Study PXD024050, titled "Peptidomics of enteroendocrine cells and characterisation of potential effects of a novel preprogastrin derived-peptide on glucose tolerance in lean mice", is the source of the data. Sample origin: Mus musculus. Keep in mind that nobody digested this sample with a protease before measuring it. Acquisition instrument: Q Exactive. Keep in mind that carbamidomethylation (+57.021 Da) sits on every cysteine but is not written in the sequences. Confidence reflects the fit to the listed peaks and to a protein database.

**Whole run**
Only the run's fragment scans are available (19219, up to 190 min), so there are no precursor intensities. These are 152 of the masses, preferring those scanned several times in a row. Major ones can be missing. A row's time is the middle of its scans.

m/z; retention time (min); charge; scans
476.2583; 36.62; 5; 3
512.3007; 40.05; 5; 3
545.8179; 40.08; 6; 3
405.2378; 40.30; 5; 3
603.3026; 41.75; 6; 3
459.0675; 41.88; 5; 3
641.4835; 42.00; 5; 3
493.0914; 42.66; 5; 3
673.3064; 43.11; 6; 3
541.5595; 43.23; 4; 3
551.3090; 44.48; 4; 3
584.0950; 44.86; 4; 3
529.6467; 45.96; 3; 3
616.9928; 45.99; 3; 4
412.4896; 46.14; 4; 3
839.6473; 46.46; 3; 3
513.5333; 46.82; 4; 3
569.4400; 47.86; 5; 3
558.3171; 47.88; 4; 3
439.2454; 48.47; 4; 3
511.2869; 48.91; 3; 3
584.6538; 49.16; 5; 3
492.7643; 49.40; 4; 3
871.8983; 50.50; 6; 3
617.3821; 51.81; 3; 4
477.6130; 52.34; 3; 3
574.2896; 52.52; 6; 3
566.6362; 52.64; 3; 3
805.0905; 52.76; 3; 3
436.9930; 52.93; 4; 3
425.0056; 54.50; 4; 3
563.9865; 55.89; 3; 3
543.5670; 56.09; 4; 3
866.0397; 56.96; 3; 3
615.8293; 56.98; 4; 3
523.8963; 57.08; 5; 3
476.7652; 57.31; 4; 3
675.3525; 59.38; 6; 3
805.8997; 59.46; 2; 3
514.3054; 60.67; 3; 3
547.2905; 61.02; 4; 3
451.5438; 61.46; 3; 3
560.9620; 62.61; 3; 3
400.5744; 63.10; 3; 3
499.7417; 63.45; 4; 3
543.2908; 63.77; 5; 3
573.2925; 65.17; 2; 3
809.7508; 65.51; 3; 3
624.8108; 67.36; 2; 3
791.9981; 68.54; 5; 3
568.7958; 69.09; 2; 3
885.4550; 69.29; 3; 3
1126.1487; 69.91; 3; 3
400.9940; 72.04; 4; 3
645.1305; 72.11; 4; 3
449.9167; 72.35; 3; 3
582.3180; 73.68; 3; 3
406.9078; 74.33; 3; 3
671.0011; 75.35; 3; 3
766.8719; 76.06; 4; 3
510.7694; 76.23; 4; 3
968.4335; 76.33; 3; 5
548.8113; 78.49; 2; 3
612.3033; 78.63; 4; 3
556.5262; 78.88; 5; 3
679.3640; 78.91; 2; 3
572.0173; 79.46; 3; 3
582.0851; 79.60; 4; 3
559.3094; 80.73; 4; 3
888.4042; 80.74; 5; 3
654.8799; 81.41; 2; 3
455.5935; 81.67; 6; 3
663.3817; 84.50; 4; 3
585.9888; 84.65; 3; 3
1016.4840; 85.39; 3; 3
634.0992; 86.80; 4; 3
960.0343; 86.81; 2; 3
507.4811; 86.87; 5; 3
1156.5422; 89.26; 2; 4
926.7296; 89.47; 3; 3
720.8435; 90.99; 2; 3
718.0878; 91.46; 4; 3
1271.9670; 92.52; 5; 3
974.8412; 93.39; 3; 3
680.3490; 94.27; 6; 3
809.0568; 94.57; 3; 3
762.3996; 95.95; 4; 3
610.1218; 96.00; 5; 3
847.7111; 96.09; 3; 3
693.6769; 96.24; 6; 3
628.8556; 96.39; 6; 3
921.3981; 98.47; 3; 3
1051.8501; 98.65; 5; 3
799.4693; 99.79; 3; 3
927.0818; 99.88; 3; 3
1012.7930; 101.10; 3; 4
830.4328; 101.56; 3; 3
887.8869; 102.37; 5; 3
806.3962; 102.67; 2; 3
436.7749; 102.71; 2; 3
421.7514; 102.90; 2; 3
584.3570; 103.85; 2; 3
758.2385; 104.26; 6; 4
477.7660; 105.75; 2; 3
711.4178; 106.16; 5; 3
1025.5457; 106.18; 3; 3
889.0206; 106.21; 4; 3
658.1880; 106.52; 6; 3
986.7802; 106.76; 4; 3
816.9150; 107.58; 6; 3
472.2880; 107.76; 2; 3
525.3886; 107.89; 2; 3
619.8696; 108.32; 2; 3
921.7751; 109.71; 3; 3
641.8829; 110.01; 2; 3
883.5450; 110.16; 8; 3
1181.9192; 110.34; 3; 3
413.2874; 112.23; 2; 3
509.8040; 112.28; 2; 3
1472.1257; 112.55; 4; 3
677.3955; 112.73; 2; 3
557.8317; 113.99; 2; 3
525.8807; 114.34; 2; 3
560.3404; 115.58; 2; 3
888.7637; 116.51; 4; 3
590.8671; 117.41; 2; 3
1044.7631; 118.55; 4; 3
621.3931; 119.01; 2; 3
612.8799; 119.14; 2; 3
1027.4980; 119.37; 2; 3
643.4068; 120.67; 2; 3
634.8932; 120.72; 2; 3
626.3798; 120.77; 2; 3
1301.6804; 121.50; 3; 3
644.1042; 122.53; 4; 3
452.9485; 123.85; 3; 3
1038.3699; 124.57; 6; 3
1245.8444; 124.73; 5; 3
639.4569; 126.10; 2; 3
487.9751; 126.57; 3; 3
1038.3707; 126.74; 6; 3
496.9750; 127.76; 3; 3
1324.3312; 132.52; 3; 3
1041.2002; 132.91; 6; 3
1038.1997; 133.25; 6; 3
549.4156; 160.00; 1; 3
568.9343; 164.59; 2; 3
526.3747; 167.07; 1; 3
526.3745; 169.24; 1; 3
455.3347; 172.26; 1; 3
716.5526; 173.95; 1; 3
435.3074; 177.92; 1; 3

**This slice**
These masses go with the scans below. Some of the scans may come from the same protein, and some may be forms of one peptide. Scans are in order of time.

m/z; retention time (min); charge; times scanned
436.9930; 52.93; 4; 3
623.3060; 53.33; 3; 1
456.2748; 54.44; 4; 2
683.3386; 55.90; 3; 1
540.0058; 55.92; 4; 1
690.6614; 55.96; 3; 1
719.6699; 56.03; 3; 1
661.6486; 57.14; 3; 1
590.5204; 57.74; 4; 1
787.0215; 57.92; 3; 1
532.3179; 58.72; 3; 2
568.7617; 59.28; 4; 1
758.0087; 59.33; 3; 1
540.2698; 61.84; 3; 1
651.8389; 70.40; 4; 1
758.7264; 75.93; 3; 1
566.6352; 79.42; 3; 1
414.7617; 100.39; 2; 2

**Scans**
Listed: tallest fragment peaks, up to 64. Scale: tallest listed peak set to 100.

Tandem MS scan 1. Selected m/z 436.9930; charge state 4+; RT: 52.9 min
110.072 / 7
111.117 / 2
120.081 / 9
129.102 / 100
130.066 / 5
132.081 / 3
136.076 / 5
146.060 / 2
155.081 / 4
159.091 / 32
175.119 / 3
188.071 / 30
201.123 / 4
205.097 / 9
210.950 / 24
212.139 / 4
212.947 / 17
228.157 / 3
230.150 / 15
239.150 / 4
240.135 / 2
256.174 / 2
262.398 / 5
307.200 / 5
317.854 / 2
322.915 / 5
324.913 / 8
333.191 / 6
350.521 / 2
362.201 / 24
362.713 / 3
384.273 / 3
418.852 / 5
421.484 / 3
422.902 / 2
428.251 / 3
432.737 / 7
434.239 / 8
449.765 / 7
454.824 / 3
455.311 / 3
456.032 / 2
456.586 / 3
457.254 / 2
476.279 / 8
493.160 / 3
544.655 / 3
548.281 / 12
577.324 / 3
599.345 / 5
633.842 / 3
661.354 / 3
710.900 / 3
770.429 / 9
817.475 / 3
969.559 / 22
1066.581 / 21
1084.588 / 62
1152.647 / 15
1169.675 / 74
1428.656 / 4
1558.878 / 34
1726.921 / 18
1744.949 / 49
Marked peaks:
| m/z | ion |
|---|---|
| 205.097 | y1 +W |
| 333.191 | y2 +K |
| 434.239 | y3 +T |
| 548.281 | y4 +N |
| 256.174 | b2 +VR |
| 384.273 | b3 +K |
| 455.311 | b4 +A |
| 228.157 | b4^2 |
| 770.429 | b6 +WE |
| 449.765 | b7^2 +K |
| 969.559 | b8 +A |
| 1084.588 | b9 +D |
| 362.201 | b9^3 |
| 599.345 | b10^2 +I |
| 239.150 | b2-NH3 |
| 120.081 | b2-NH3^2 |
| 476.279 | b8-H2O^2 |
| 1066.581 | b9-H2O |
| 432.737 | precursor-NH3^4 |
| 1744.949 | precursor |
| 428.251 | int. KADI |
| 159.091 | immonium W |
Peptide matches:
* VRKAWEKADINTKW - near certain, 99%
Source protein: Large ribosomal subunit protein eL14 (Rpl14, Q9CR57)

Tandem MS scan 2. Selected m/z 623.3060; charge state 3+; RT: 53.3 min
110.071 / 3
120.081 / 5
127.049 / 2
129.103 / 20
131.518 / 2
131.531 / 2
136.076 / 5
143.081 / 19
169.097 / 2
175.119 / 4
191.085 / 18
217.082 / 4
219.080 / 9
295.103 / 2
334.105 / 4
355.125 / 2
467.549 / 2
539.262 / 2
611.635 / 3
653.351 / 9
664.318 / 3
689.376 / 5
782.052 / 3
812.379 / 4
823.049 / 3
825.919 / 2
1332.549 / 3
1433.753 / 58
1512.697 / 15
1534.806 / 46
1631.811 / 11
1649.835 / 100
Marked peaks:
| m/z | ion |
|---|---|
| 175.119 | y1 +R |
| 653.351 | y13^2 |
| 1433.753 | y15 +GA |
| 1534.806 | y16 +T |
| 1649.835 | y17 +D |
| 219.080 | b2 +SM |
| 334.105 | b3 +D |
| 1631.811 | y17-H2O |
| 191.085 | a2 |
| 217.082 | int. DT |
| 120.081 | immonium F |
Peptide matches:
* SMDTGAGSIREAGGAFGKR - very likely, 90%
Source protein: ATPase inhibitor, mitochondrial (Atp5if1, O35143)

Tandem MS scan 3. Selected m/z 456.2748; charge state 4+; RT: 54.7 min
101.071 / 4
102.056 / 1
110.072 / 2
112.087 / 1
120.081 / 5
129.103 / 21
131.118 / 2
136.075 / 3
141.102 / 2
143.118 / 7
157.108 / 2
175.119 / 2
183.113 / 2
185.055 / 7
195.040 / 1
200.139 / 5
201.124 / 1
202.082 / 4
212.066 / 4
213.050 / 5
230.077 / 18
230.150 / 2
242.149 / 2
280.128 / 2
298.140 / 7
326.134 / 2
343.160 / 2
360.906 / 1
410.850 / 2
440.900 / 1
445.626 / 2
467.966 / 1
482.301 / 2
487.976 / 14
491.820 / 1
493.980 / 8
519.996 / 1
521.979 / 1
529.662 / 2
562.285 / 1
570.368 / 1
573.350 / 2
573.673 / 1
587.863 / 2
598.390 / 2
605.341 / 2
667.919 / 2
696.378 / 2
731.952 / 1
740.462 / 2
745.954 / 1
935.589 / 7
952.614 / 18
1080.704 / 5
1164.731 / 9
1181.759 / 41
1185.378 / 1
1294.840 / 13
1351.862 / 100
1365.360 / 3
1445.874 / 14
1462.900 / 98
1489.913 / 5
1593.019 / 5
Marked peaks:
| m/z | ion |
|---|---|
| 175.119 | y1 +R |
| 952.614 | y8 |
| 1080.704 | y9 +K |
| 360.906 | y9^3 |
| 1181.759 | y10 +T |
| 1294.840 | y11 +I |
| 1351.862 | y12 +G |
| 740.462 | y13^2 +Q |
| 493.980 | y13^3 |
| 1593.019 | y14 +I |
| 230.077 | b2 +DN |
| 343.160 | b3 +I |
| 157.108 | y1-H2O |
| 935.589 | y8-NH3 |
| 1164.731 | y10-NH3 |
| 667.919 | y12-NH3^2 |
| 1462.900 | y13-NH3 |
| 731.952 | y13-NH3^2 |
| 212.066 | b2-H2O |
| 213.050 | b2-NH3 |
| 326.134 | b3-NH3 |
| 202.082 | a2 |
| 230.150 | int. TK |
| 242.149 | int. IQ |
| 101.071 | immonium Q |
| 112.087 | immonium R-NH3 |
Peptide matches:
* DNIQGITKPAIRRLAR - near certain, 99%
Source protein: Histone H4 (H4c1, P62806)

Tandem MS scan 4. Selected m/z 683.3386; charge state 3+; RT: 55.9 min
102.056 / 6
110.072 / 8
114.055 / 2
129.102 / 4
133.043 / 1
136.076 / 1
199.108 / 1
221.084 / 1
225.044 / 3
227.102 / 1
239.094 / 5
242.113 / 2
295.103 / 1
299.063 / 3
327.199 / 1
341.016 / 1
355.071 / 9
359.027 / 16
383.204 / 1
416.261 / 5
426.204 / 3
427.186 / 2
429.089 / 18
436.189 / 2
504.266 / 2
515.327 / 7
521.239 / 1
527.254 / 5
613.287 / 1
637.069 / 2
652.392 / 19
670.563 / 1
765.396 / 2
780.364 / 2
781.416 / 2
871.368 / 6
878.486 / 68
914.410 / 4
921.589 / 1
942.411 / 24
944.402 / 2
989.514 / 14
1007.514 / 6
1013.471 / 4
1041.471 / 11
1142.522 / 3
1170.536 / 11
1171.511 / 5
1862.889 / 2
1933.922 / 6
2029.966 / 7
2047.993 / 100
Marked peaks:
| m/z | ion |
|---|---|
| 416.261 | y3 +QRL |
| 515.327 | y4 +V |
| 652.392 | y5 +H |
| 781.416 | y6 +E |
| 878.486 | y7 +P |
| 1007.514 | y8 +E |
| 504.266 | y8^2 |
| 114.055 | b1 +[+42.0106]-A |
| 242.113 | b2 +Q |
| 527.254 | b4 +ER |
| 871.368 | b7 +PSC |
| 436.189 | b7^2 |
| 942.411 | b8 +A |
| 1041.471 | b9 +V |
| 521.239 | b9^2 |
| 1170.536 | b10 +E |
| 989.514 | y8-H2O |
| 427.186 | b7-H2O^2 |
| 914.410 | a8 |
| 1142.522 | a10 |
| 2047.993 | precursor |
| 199.108 | int. EP-CO |
| 227.102 | int. EP |
| 383.204 | int. ERP |
| 102.056 | immonium E |
| 110.072 | immonium H |
| 133.043 | immonium C(cam) |
Peptide matches:
* [+42.0106]-AQERPSCAVEPEHVQRL - near certain, 99%
Source protein: Cytidine deaminase (Cda, P56389)

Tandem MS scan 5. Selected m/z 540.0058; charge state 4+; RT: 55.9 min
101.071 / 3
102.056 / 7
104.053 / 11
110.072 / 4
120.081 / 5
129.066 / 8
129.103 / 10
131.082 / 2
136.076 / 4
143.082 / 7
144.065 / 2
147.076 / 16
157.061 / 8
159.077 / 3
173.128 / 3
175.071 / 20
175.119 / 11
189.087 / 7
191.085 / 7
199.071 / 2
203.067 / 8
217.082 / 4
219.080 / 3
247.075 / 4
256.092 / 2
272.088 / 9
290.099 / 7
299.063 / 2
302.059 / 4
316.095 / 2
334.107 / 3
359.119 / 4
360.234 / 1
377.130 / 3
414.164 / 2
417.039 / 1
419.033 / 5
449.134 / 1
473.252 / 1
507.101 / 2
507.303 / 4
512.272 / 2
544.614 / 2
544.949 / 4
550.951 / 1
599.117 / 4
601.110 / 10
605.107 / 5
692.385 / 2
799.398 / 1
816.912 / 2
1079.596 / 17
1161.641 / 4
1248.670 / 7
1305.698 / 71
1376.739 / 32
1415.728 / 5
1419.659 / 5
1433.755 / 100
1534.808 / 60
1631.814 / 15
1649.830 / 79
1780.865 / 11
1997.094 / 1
Against scan 2, the neutral mass is about 289.10 Da heavier. Shared peaks include scan 2's y1, y15, y16 and y17.
Marked peaks:
| m/z | ion |
|---|---|
| 175.119 | y1 +R |
| 360.234 | y3 +GK |
| 507.303 | y4 +F |
| 692.385 | y7 +GGA |
| 1161.641 | y11 |
| 1248.670 | y12 +S |
| 1305.698 | y13 +G |
| 1376.739 | y14 +A |
| 1433.755 | y15 +G |
| 1534.808 | y16 +T |
| 512.272 | y16^3 |
| 1649.830 | y17 +D |
| 1780.865 | y18 +M |
| 175.071 | b2 +SS |
| 290.099 | b3 +D |
| 377.130 | b4 +S |
| 1415.728 | y15-H2O |
| 1631.814 | y17-H2O |
| 816.912 | y17-NH3^2 |
| 157.061 | b2-H2O |
| 272.088 | b3-H2O |
| 359.119 | b4-H2O |
| 147.076 | a2 |
| 101.071 | int. GA-CO |
| 129.066 | int. GA |
| 131.082 | int. TG-CO |
| 159.077 | int. TG |
| 189.087 | int. DT-CO |
| 191.085 | int. SM-CO |
| 199.071 | int. DT-H2O |
| 203.067 | int. SD |
| 217.082 | int. DT |
| 219.080 | int. SM |
| 247.075 | int. MD |
| 316.095 | int. DSM-H2O |
| 334.107 | int. DSM |
| 449.134 | int. DSMD |
| 102.056 | immonium E |
| 104.053 | immonium M |
| 120.081 | immonium F |
Peptide matches:
* SSDSMDTGAGSIREAGGAFGKR - near certain, 99%
Source protein: ATPase inhibitor, mitochondrial (Atp5if1, O35143)

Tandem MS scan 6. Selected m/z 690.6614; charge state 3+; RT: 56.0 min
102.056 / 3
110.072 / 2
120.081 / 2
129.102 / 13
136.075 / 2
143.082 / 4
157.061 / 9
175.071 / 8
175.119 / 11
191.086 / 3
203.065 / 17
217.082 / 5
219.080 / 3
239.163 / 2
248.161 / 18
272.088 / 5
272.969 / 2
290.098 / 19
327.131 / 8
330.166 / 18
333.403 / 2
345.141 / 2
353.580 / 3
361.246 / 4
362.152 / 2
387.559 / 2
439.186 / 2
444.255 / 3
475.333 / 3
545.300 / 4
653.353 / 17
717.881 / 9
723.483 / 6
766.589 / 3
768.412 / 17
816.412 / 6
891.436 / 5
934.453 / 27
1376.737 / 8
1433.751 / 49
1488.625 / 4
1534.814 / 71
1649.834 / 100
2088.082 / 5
Against scan 5, the neutral mass is about 87.03 Da lighter. Recurring here: that scan's y1, y14, y15, y16 and y17. Moved by the same mass: that scan's b3 to 203.065 (b2 here), b4 to 290.098 (b3 here).
Marked peaks:
| m/z | ion |
|---|---|
| 175.119 | y1 +R |
| 653.353 | y13^2 |
| 1376.737 | y14 +A |
| 1433.751 | y15 +G |
| 1534.814 | y16 +T |
| 1649.834 | y17 +D |
| 934.453 | y19^2 +SM |
| 203.065 | b2 +SD |
| 290.098 | b3 +S |
| 816.412 | y17-H2O^2 |
| 272.088 | b3-H2O |
| 175.071 | a2 |
| 191.086 | int. SM-CO |
| 217.082 | int. DT |
| 219.080 | int. SM |
| 345.141 | int. DTGA |
| 102.056 | immonium E |
| 120.081 | immonium F |
Peptide matches:
* SDSMDTGAGSIREAGGAFGKR - very likely, 90%
Source protein: ATPase inhibitor, mitochondrial (Atp5if1, O35143)

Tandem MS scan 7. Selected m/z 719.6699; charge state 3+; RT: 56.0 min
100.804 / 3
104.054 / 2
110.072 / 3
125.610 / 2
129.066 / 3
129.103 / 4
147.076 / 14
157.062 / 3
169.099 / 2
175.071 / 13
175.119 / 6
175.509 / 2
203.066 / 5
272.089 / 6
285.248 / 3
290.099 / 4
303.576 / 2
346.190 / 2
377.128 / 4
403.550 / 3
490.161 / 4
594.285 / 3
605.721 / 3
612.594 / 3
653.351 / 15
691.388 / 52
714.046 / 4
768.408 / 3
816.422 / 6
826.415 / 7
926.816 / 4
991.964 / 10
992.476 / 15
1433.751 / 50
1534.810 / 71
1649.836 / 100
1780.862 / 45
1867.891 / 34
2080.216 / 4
The same neutral mass as scan 5, in a different charge state and at about the same time. The peaks in common include scan 5's b2, b3, b4, y1, y15, y16, y17 and y18.
Marked peaks:
| m/z | ion |
|---|---|
| 175.119 | y1 +R |
| 653.351 | y13^2 |
| 1433.751 | y15 +GA |
| 1534.810 | y16 +T |
| 1649.836 | y17 +D |
| 1780.862 | y18 +M |
| 1867.891 | y19 +S |
| 175.071 | b2 +SS |
| 290.099 | b3 +D |
| 377.128 | b4 +S |
| 991.964 | b21^2 |
| 816.422 | y17-H2O^2 |
| 157.062 | b2-H2O |
| 272.089 | b3-H2O |
| 490.161 | b5-H2O |
| 147.076 | a2 |
| 129.066 | int. GA |
| 203.066 | int. SD |
| 104.054 | immonium M |
Peptide matches:
* SSDSMDTGAGSIREAGGAFGKR - very likely, 90%
Source protein: ATPase inhibitor, mitochondrial (Atp5if1, O35143)

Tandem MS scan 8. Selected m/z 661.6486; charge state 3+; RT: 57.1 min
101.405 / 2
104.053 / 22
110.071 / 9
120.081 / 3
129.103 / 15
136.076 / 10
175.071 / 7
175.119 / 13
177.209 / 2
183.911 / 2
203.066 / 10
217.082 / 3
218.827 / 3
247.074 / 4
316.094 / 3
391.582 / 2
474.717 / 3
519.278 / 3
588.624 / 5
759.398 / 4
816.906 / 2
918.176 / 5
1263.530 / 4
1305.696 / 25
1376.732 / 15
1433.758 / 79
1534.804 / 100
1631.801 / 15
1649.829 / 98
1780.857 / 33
Relative to scan 6, the neutral mass is about 87.04 Da lighter. The peaks in common include scan 6's y1, y14, y15, y16 and y17. Shifted by that mass: that scan's b3 to 203.066 (b2 here).
Marked peaks:
| m/z | ion |
|---|---|
| 175.119 | y1 +R |
| 1305.696 | y13 |
| 1376.732 | y14 +A |
| 1433.758 | y15 +G |
| 1534.804 | y16 +T |
| 1649.829 | y17 +D |
| 1780.857 | y18 +M |
| 203.066 | b2 +DS |
| 759.398 | y16-NH3^2 |
| 816.906 | y17-NH3^2 |
| 316.094 | b3-H2O |
| 175.071 | a2 |
| 217.082 | int. DT |
| 247.074 | int. MD |
| 104.053 | immonium M |
| 120.081 | immonium F |
Peptide matches:
* DSMDTGAGSIREAGGAFGKR - very likely, 90%
Source protein: ATPase inhibitor, mitochondrial (Atp5if1, O35143)

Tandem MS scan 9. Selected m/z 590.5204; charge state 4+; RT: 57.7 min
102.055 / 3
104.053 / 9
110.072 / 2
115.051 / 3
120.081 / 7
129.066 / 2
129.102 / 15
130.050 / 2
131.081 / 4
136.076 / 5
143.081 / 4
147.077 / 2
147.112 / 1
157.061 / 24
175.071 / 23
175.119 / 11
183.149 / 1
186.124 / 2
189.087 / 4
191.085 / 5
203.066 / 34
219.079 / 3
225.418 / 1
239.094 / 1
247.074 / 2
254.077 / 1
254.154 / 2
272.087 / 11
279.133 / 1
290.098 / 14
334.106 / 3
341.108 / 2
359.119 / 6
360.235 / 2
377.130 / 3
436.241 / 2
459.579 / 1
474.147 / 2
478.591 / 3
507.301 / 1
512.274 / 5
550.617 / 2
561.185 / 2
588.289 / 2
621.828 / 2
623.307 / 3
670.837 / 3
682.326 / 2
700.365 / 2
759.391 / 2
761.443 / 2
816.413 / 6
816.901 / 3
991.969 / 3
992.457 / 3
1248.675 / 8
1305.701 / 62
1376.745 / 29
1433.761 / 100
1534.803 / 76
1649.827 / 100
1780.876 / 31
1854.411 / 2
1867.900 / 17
Compared with scan 5, this peptide measures about 202.06 Da heavier. Shared peaks include scan 5's y12, y13, y14, y15, y16, y16^3, y17 and y18. Shifted by that mass: that scan's b2 to 377.130 (b4 here).
Marked peaks:
| m/z | ion |
|---|---|
| 175.119 | y1 +R |
| 360.235 | y3 +GK |
| 507.301 | y4 +F |
| 254.154 | y4^2 |
| 1248.675 | y12 |
| 1305.701 | y13 +G |
| 1376.745 | y14 +A |
| 459.579 | y14^3 |
| 1433.761 | y15 +G |
| 478.591 | y15^3 |
| 1534.803 | y16 +T |
| 512.274 | y16^3 |
| 1649.827 | y17 +D |
| 550.617 | y17^3 |
| 1780.876 | y18 +M |
| 1867.900 | y19 +S |
| 623.307 | y19^3 |
| 991.969 | y20^2 +D |
| 203.066 | b2 +SD |
| 290.098 | b3 +S |
| 377.130 | b4 +S |
| 759.391 | y16-NH3^2 |
| 816.413 | y17-H2O^2 |
| 816.901 | y17-NH3^2 |
| 272.087 | b3-H2O |
| 359.119 | b4-H2O |
| 474.147 | b5-H2O |
| 175.071 | a2 |
| 115.051 | int. GG |
| 129.066 | int. GA |
| 186.124 | int. GK |
| 191.085 | int. SM-CO |
| 219.079 | int. SM |
| 247.074 | int. MD |
| 334.106 | int. DSM |
| 102.055 | immonium E |
| 104.053 | immonium M |
| 120.081 | immonium F |
Peptide matches:
* SDSSDSMDTGAGSIREAGGAFGKR - near certain, 99%
Source protein: ATPase inhibitor, mitochondrial (Atp5if1, O35143)

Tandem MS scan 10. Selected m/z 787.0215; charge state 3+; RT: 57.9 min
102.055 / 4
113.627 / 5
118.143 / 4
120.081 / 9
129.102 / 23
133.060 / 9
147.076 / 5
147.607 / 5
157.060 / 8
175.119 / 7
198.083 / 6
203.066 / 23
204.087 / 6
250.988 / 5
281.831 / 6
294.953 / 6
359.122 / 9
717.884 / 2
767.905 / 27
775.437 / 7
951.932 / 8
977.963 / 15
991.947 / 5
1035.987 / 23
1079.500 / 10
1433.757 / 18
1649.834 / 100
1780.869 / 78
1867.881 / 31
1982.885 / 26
Same neutral mass as scan 9, at another charge and at about the same time. Shared peaks include that scan's b2, y1, y15, y17 and y18.
Marked peaks:
| m/z | ion |
|---|---|
| 175.119 | y1 +R |
| 1433.757 | y15 |
| 767.905 | y16^2 +T |
| 1649.834 | y17 +D |
| 1780.869 | y18 +M |
| 203.066 | b2 +SD |
| 359.122 | b4-H2O |
| 102.055 | immonium E |
| 120.081 | immonium F |
Peptide matches:
* SDSSDSMDTGAGSIREAGGAFGKR - very likely, 90%
Source protein: ATPase inhibitor, mitochondrial (Atp5if1, O35143)

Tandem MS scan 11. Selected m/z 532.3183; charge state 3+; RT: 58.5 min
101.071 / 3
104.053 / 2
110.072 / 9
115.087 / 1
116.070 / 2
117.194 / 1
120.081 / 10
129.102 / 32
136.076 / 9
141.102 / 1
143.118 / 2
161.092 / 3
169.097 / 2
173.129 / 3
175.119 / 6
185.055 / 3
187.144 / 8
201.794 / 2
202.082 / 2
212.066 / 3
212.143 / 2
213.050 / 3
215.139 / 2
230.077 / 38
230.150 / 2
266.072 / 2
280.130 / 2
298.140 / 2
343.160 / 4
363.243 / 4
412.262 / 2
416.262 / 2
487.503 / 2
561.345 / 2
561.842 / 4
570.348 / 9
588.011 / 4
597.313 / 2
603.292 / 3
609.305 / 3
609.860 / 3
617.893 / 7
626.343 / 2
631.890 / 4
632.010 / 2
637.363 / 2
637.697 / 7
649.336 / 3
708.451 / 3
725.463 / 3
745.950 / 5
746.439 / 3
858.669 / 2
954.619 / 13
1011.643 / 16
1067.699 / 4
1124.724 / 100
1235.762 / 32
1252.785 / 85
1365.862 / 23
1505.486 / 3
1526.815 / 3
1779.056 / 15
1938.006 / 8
Against scan 3, the neutral mass is about 227.14 Da lighter. The peaks in common include that scan's b2 and b3. Moved by the same mass: that scan's y10 to 954.619 (y8 here), y11 to 1067.699 (y9 here), y12 to 1124.724 (y10 here), y14 to 1365.862 (y12 here).
Marked peaks:
| m/z | ion |
|---|---|
| 363.243 | y6^2 |
| 954.619 | y8 +TK |
| 1067.699 | y9 +I |
| 1124.724 | y10 +G |
| 1252.785 | y11 +Q |
| 1365.862 | y12 +I |
| 230.077 | b2 +DN |
| 343.160 | b3 +I |
| 708.451 | y6-NH3 |
| 1235.762 | y11-NH3 |
| 617.893 | y11-H2O^2 |
| 212.066 | b2-H2O |
| 213.050 | b2-NH3 |
| 202.082 | a2 |
| 141.102 | int. PA-CO |
| 169.097 | int. PA |
| 187.144 | int. IT-CO |
| 215.139 | int. IT |
| 230.150 | int. TK |
| 101.071 | immonium Q |
Peptide matches:
* DNIQGITKPAIRRL - very likely, 90%
Source protein: Histone H4 (H4c1, P62806)

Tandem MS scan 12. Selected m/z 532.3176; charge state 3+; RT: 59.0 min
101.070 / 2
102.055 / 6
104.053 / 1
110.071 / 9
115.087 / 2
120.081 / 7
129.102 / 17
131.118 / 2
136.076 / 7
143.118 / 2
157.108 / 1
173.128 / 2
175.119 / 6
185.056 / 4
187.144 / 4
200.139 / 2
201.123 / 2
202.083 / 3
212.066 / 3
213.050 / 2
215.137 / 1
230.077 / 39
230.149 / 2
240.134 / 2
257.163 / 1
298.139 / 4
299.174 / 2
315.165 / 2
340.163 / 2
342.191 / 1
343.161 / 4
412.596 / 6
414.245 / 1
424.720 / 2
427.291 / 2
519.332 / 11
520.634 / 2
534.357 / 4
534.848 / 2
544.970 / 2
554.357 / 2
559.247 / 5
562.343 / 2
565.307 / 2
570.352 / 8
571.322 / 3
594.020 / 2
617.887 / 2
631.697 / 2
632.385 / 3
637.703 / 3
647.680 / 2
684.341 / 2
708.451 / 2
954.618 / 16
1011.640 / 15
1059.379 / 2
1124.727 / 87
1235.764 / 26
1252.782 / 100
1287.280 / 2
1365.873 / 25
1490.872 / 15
The same precursor as scan 11. Recurring here: that scan's b2, b3, y8, y10, y11 and y12.
Marked peaks:
| m/z | ion |
|---|---|
| 427.291 | y7^2 |
| 954.618 | y8 +T |
| 534.357 | y9^2 +I |
| 1124.727 | y10 +G |
| 1252.782 | y11 +Q |
| 1365.873 | y12 +I |
| 230.077 | b2 +DN |
| 343.161 | b3 +I |
| 708.451 | y6-NH3 |
| 554.357 | y10-NH3^2 |
| 1235.764 | y11-NH3 |
| 617.887 | y11-H2O^2 |
| 212.066 | b2-H2O |
| 213.050 | b2-NH3 |
| 202.083 | a2 |
| 315.165 | a3 |
| 187.144 | int. IT-CO |
| 215.137 | int. IT |
| 230.149 | int. TK |
| 299.174 | int. IQG |
| 101.070 | immonium Q |
Peptide matches:
* DNIQGITKPAIRRL - very likely, 90%
Source protein: Histone H4 (H4c1, P62806)

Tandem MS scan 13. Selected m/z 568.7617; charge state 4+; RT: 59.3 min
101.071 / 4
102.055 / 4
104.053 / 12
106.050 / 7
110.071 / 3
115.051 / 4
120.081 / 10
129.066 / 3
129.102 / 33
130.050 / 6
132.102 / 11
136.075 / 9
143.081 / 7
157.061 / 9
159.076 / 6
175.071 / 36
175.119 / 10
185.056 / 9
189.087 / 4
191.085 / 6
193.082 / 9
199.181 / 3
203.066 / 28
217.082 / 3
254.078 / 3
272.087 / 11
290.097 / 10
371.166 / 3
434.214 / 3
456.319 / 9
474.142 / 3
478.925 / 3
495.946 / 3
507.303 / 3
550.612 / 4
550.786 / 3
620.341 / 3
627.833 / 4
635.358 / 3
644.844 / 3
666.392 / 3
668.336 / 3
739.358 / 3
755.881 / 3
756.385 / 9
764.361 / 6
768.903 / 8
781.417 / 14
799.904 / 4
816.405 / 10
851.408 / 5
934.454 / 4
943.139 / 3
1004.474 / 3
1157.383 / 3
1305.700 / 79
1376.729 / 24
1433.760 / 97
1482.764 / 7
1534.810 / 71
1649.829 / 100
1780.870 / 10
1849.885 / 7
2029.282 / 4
Relative to scan 10, this peptide measures about 87.02 Da lighter. Shared peaks include that scan's y1, y15, y17 and y18.
Marked peaks:
| m/z | ion |
|---|---|
| 175.119 | y1 +R |
| 507.303 | y4 +FGK |
| 635.358 | y6 +GA |
| 1305.700 | y13 |
| 1376.729 | y14 +A |
| 1433.760 | y15 +G |
| 1534.810 | y16 +T |
| 1649.829 | y17 +D |
| 550.612 | y17^3 |
| 1780.870 | y18 +M |
| 934.454 | y19^2 +S |
| 203.066 | b2 +DS |
| 290.097 | b3 +S |
| 644.844 | y13-NH3^2 |
| 816.405 | y17-H2O^2 |
| 1849.885 | y19-H2O |
| 185.056 | b2-H2O |
| 272.087 | b3-H2O |
| 474.142 | b5-H2O |
| 175.071 | a2 |
| 101.071 | int. GA-CO |
| 115.051 | int. GG |
| 129.066 | int. GA |
| 159.076 | int. TG |
| 189.087 | int. DT-CO |
| 217.082 | int. DT |
| 102.055 | immonium E |
| 104.053 | immonium M |
| 120.081 | immonium F |
Peptide matches:
* DSSDSMDTGAGSIREAGGAFGKR - near certain, 99%
Source protein: ATPase inhibitor, mitochondrial (Atp5if1, O35143)

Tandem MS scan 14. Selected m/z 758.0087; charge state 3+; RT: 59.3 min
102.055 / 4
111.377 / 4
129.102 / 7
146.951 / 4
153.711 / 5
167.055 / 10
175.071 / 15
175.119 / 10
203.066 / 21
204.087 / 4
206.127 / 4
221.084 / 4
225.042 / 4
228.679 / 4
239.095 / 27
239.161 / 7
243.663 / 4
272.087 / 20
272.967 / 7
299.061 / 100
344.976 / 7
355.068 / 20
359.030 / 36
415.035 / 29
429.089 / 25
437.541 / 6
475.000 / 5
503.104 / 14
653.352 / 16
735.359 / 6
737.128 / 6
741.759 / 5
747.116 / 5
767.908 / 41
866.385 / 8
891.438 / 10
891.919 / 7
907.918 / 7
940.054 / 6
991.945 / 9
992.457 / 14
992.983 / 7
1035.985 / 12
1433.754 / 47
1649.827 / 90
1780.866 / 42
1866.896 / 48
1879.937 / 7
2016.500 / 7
The same neutral mass as scan 13, at another charge and at about the same time. Recurring here: scan 13's b2, y1, y15, y17 and y18.
Marked peaks:
| m/z | ion |
|---|---|
| 175.119 | y1 +R |
| 653.352 | y13^2 |
| 1433.754 | y15 +GA |
| 767.908 | y16^2 +T |
| 1649.827 | y17 +D |
| 1780.866 | y18 +M |
| 203.066 | b2 +DS |
| 272.087 | b3-H2O |
| 175.071 | a2 |
| 102.055 | immonium E |
Peptide matches:
* DSSDSMDTGAGSIREAGGAFGKR - very likely, 90%
Source protein: ATPase inhibitor, mitochondrial (Atp5if1, O35143)

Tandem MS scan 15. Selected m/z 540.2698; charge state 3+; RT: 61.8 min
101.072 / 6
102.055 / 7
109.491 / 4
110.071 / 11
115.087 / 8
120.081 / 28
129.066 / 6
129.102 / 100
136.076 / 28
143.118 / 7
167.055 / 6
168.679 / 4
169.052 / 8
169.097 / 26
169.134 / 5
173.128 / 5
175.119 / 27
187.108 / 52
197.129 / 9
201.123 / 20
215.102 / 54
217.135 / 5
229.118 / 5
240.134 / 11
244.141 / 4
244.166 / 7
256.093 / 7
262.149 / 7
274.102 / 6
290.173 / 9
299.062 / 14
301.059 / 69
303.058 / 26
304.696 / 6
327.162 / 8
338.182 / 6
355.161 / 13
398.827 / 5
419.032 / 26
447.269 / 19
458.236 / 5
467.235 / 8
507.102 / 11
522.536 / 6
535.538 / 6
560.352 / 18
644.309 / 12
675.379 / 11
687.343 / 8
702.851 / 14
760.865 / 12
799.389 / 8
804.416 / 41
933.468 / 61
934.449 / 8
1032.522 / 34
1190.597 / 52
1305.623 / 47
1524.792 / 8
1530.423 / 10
Marked peaks:
| m/z | ion |
|---|---|
| 175.119 | y1 +R |
| 262.149 | y2 +S |
| 447.269 | y4 +GK |
| 560.352 | y5 +L |
| 675.379 | y6 +D |
| 804.416 | y7 +E |
| 933.468 | y8 +E |
| 467.235 | y8^2 |
| 1032.522 | y9 +V |
| 1190.597 | y11 +GT |
| 1305.623 | y12 +D |
| 702.851 | y13^2 +V |
| 215.102 | b2 +VD |
| 244.141 | y2-H2O |
| 458.236 | y8-H2O^2 |
| 644.309 | y12-H2O^2 |
| 187.108 | a2 |
| 173.128 | int. TV-CO |
| 201.123 | int. TV |
| 229.118 | int. VE |
| 256.093 | int. DGT-H2O |
| 274.102 | int. DGT |
| 102.055 | immonium E |
Peptide matches:
* VDVDGTVEEDLGKSR - near certain, 99%
Source protein: Endoplasmin (Hsp90b1, P08113)

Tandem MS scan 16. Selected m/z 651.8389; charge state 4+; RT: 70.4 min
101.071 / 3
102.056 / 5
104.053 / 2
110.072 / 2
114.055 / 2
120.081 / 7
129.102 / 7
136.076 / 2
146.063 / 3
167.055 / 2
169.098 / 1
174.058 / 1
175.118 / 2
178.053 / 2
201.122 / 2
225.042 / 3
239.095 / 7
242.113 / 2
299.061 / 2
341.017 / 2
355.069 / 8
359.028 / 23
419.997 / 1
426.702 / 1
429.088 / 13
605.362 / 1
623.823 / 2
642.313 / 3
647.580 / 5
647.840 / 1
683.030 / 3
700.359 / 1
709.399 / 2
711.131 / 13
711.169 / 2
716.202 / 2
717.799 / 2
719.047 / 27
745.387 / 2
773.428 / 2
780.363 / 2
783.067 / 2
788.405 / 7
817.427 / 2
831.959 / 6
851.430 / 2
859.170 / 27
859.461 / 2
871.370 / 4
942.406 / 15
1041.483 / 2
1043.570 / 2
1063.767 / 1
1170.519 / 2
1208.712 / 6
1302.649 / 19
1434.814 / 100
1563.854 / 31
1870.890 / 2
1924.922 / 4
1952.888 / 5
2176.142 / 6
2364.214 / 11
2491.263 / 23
Compared with scan 4, the neutral mass is about 556.33 Da heavier. Shared peaks include that scan's b1, b2, b7, b8, b9 and b10. Shifted by that mass: that scan's y5 to 1208.712 (y10 here), y7 to 1434.814 (y12 here), y8 to 1563.854 (y13 here).
Marked peaks:
| m/z | ion |
|---|---|
| 175.118 | y1 +R |
| 1208.712 | y10 |
| 1434.814 | y12 +PE |
| 1563.854 | y13 +E |
| 831.959 | y14^2 +V |
| 745.387 | y19^3 |
| 788.405 | y20^3 +E |
| 2491.263 | y21 +Q |
| 114.055 | b1 +[+42.0106]-A |
| 242.113 | b2 +Q |
| 871.370 | b7 |
| 942.406 | b8 +A |
| 1041.483 | b9 +V |
| 1170.519 | b10 +E |
| 709.399 | y12-NH3^2 |
| 773.428 | y13-H2O^2 |
| 647.580 | precursor-NH3^4 |
| 201.122 | int. LS |
| 101.071 | immonium Q |
| 102.056 | immonium E |
| 110.072 | immonium H |
Peptide matches:
* [+42.0106]-AQERPSCAVEPEHVQRLLLSSR - very likely, 90%
Source protein: Cytidine deaminase (Cda, P56389)

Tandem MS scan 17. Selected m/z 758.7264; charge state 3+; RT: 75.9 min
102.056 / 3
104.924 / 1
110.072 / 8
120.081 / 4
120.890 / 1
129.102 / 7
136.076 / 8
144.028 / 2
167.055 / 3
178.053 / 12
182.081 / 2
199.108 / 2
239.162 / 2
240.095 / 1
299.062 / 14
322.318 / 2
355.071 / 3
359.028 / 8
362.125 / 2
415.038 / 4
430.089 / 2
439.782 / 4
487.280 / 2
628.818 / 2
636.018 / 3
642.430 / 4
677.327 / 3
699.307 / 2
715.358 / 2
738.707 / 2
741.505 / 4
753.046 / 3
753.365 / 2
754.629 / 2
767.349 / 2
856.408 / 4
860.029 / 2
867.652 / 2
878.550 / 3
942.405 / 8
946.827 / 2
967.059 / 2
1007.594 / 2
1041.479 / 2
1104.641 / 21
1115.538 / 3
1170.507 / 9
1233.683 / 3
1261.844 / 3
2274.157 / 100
Against scan 4, this peptide measures about 226.16 Da heavier. Recurring here: scan 4's b8 and b9. Shifted by that mass: scan 4's y3 to 642.430 (y5 here), y4 to 741.505 (y6 here), y5 to 878.550 (y7 here), y6 to 1007.594 (y8 here), y7 to 1104.641 (y9 here).
Marked peaks:
| m/z | ion |
|---|---|
| 642.430 | y5 |
| 741.505 | y6 +V |
| 878.550 | y7 +H |
| 439.782 | y7^2 |
| 1007.594 | y8 +E |
| 1104.641 | y9 +P |
| 1233.683 | y10 +E |
| 942.405 | b8 |
| 1041.479 | b9 +V |
| 1170.507 | b10 +E |
| 767.349 | b13^2 +PEH |
| 753.046 | precursor-NH3^3 |
| 2274.157 | precursor |
| 102.056 | immonium E |
| 110.072 | immonium H |
Peptide matches:
* [+42.0106]-AQERPSCAVEPEHVQRLLL - very likely, 90%
Source protein: Cytidine deaminase (Cda, P56389)

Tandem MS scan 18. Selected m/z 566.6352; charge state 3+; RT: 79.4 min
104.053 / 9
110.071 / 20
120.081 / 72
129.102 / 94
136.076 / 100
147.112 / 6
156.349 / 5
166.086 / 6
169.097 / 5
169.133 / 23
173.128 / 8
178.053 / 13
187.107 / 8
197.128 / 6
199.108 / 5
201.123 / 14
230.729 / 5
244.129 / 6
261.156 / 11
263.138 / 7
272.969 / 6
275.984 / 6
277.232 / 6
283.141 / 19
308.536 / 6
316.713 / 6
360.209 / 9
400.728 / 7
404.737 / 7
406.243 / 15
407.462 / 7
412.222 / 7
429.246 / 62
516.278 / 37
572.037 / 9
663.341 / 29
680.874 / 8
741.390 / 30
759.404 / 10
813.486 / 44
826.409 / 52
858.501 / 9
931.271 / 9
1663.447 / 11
Marked peaks:
| m/z | ion |
|---|---|
| 147.112 | y1 +K |
| 261.156 | y2 +N |
| 429.246 | y4 +PA |
| 516.278 | y5 +S |
| 663.341 | y6 +F |
| 826.409 | y7 +Y |
| 759.404 | b7 |
| 129.102 | y1-H2O |
| 244.129 | y2-NH3 |
| 412.222 | y4-NH3 |
| 199.108 | b4-NH3^2 |
| 741.390 | b7-H2O |
| 201.123 | a2 |
| 169.097 | int. PA |
| 283.141 | int. PAN |
| 120.081 | immonium F |
| 136.076 | immonium Y |
Peptide matches:
* EVKGFPTIYFSPANK - near certain, 99%
Source protein: Protein disulfide-isomerase A3 (Pdia3, P27773)

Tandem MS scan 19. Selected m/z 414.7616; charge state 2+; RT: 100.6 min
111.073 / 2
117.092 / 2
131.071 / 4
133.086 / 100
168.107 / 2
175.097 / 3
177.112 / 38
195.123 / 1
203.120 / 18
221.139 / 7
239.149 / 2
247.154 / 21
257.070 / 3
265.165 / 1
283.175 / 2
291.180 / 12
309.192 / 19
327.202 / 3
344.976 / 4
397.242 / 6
Marked peaks: none made
Peptide matches: no reliable match

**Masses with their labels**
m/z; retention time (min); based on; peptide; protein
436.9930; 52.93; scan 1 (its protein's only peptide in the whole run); VRKAWEKADINTKW; Rpl14 (rests on one peptide)
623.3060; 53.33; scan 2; SMDTGAGSIREAGGAFGKR; Atp5if1
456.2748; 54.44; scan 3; DNIQGITKPAIRRLAR; H4c1
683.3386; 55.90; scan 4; [+42.0106]-AQERPSCAVEPEHVQRL; Cda
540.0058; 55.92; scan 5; SSDSMDTGAGSIREAGGAFGKR; Atp5if1
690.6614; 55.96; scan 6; SDSMDTGAGSIREAGGAFGKR; Atp5if1
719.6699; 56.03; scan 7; SSDSMDTGAGSIREAGGAFGKR; Atp5if1
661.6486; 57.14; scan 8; DSMDTGAGSIREAGGAFGKR; Atp5if1
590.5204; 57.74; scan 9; SDSSDSMDTGAGSIREAGGAFGKR; Atp5if1
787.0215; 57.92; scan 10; SDSSDSMDTGAGSIREAGGAFGKR; Atp5if1
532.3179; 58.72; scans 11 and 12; DNIQGITKPAIRRL; H4c1
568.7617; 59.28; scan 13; DSSDSMDTGAGSIREAGGAFGKR; Atp5if1
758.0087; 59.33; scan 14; DSSDSMDTGAGSIREAGGAFGKR; Atp5if1
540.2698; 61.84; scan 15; VDVDGTVEEDLGKSR; Hsp90b1
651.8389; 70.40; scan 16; [+42.0106]-AQERPSCAVEPEHVQRLLLSSR; Cda
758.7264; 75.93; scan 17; [+42.0106]-AQERPSCAVEPEHVQRLLL; Cda
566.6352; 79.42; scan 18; EVKGFPTIYFSPANK; Pdia3
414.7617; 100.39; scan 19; likely an ethoxylated polymer, one of a series 44.026 Da apart in neutral mass; -

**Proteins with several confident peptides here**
- Scans 2, 5, 6, 7, 8, 9, 10, 13 and 14: 6 peptides of ATPase inhibitor, mitochondrial (Atp5if1, O35143). These scans cover residues 27-50 of its 106 residues.
- Scans 3, 11 and 12: 2 peptides of Histone H4 (H4c1, P62806). These scans cover residues 25-40 of its 103 residues.
- Scans 4, 16 and 17: 3 peptides of Cytidine deaminase (Cda, P56389). These scans cover residues 2-23 of its 146 residues.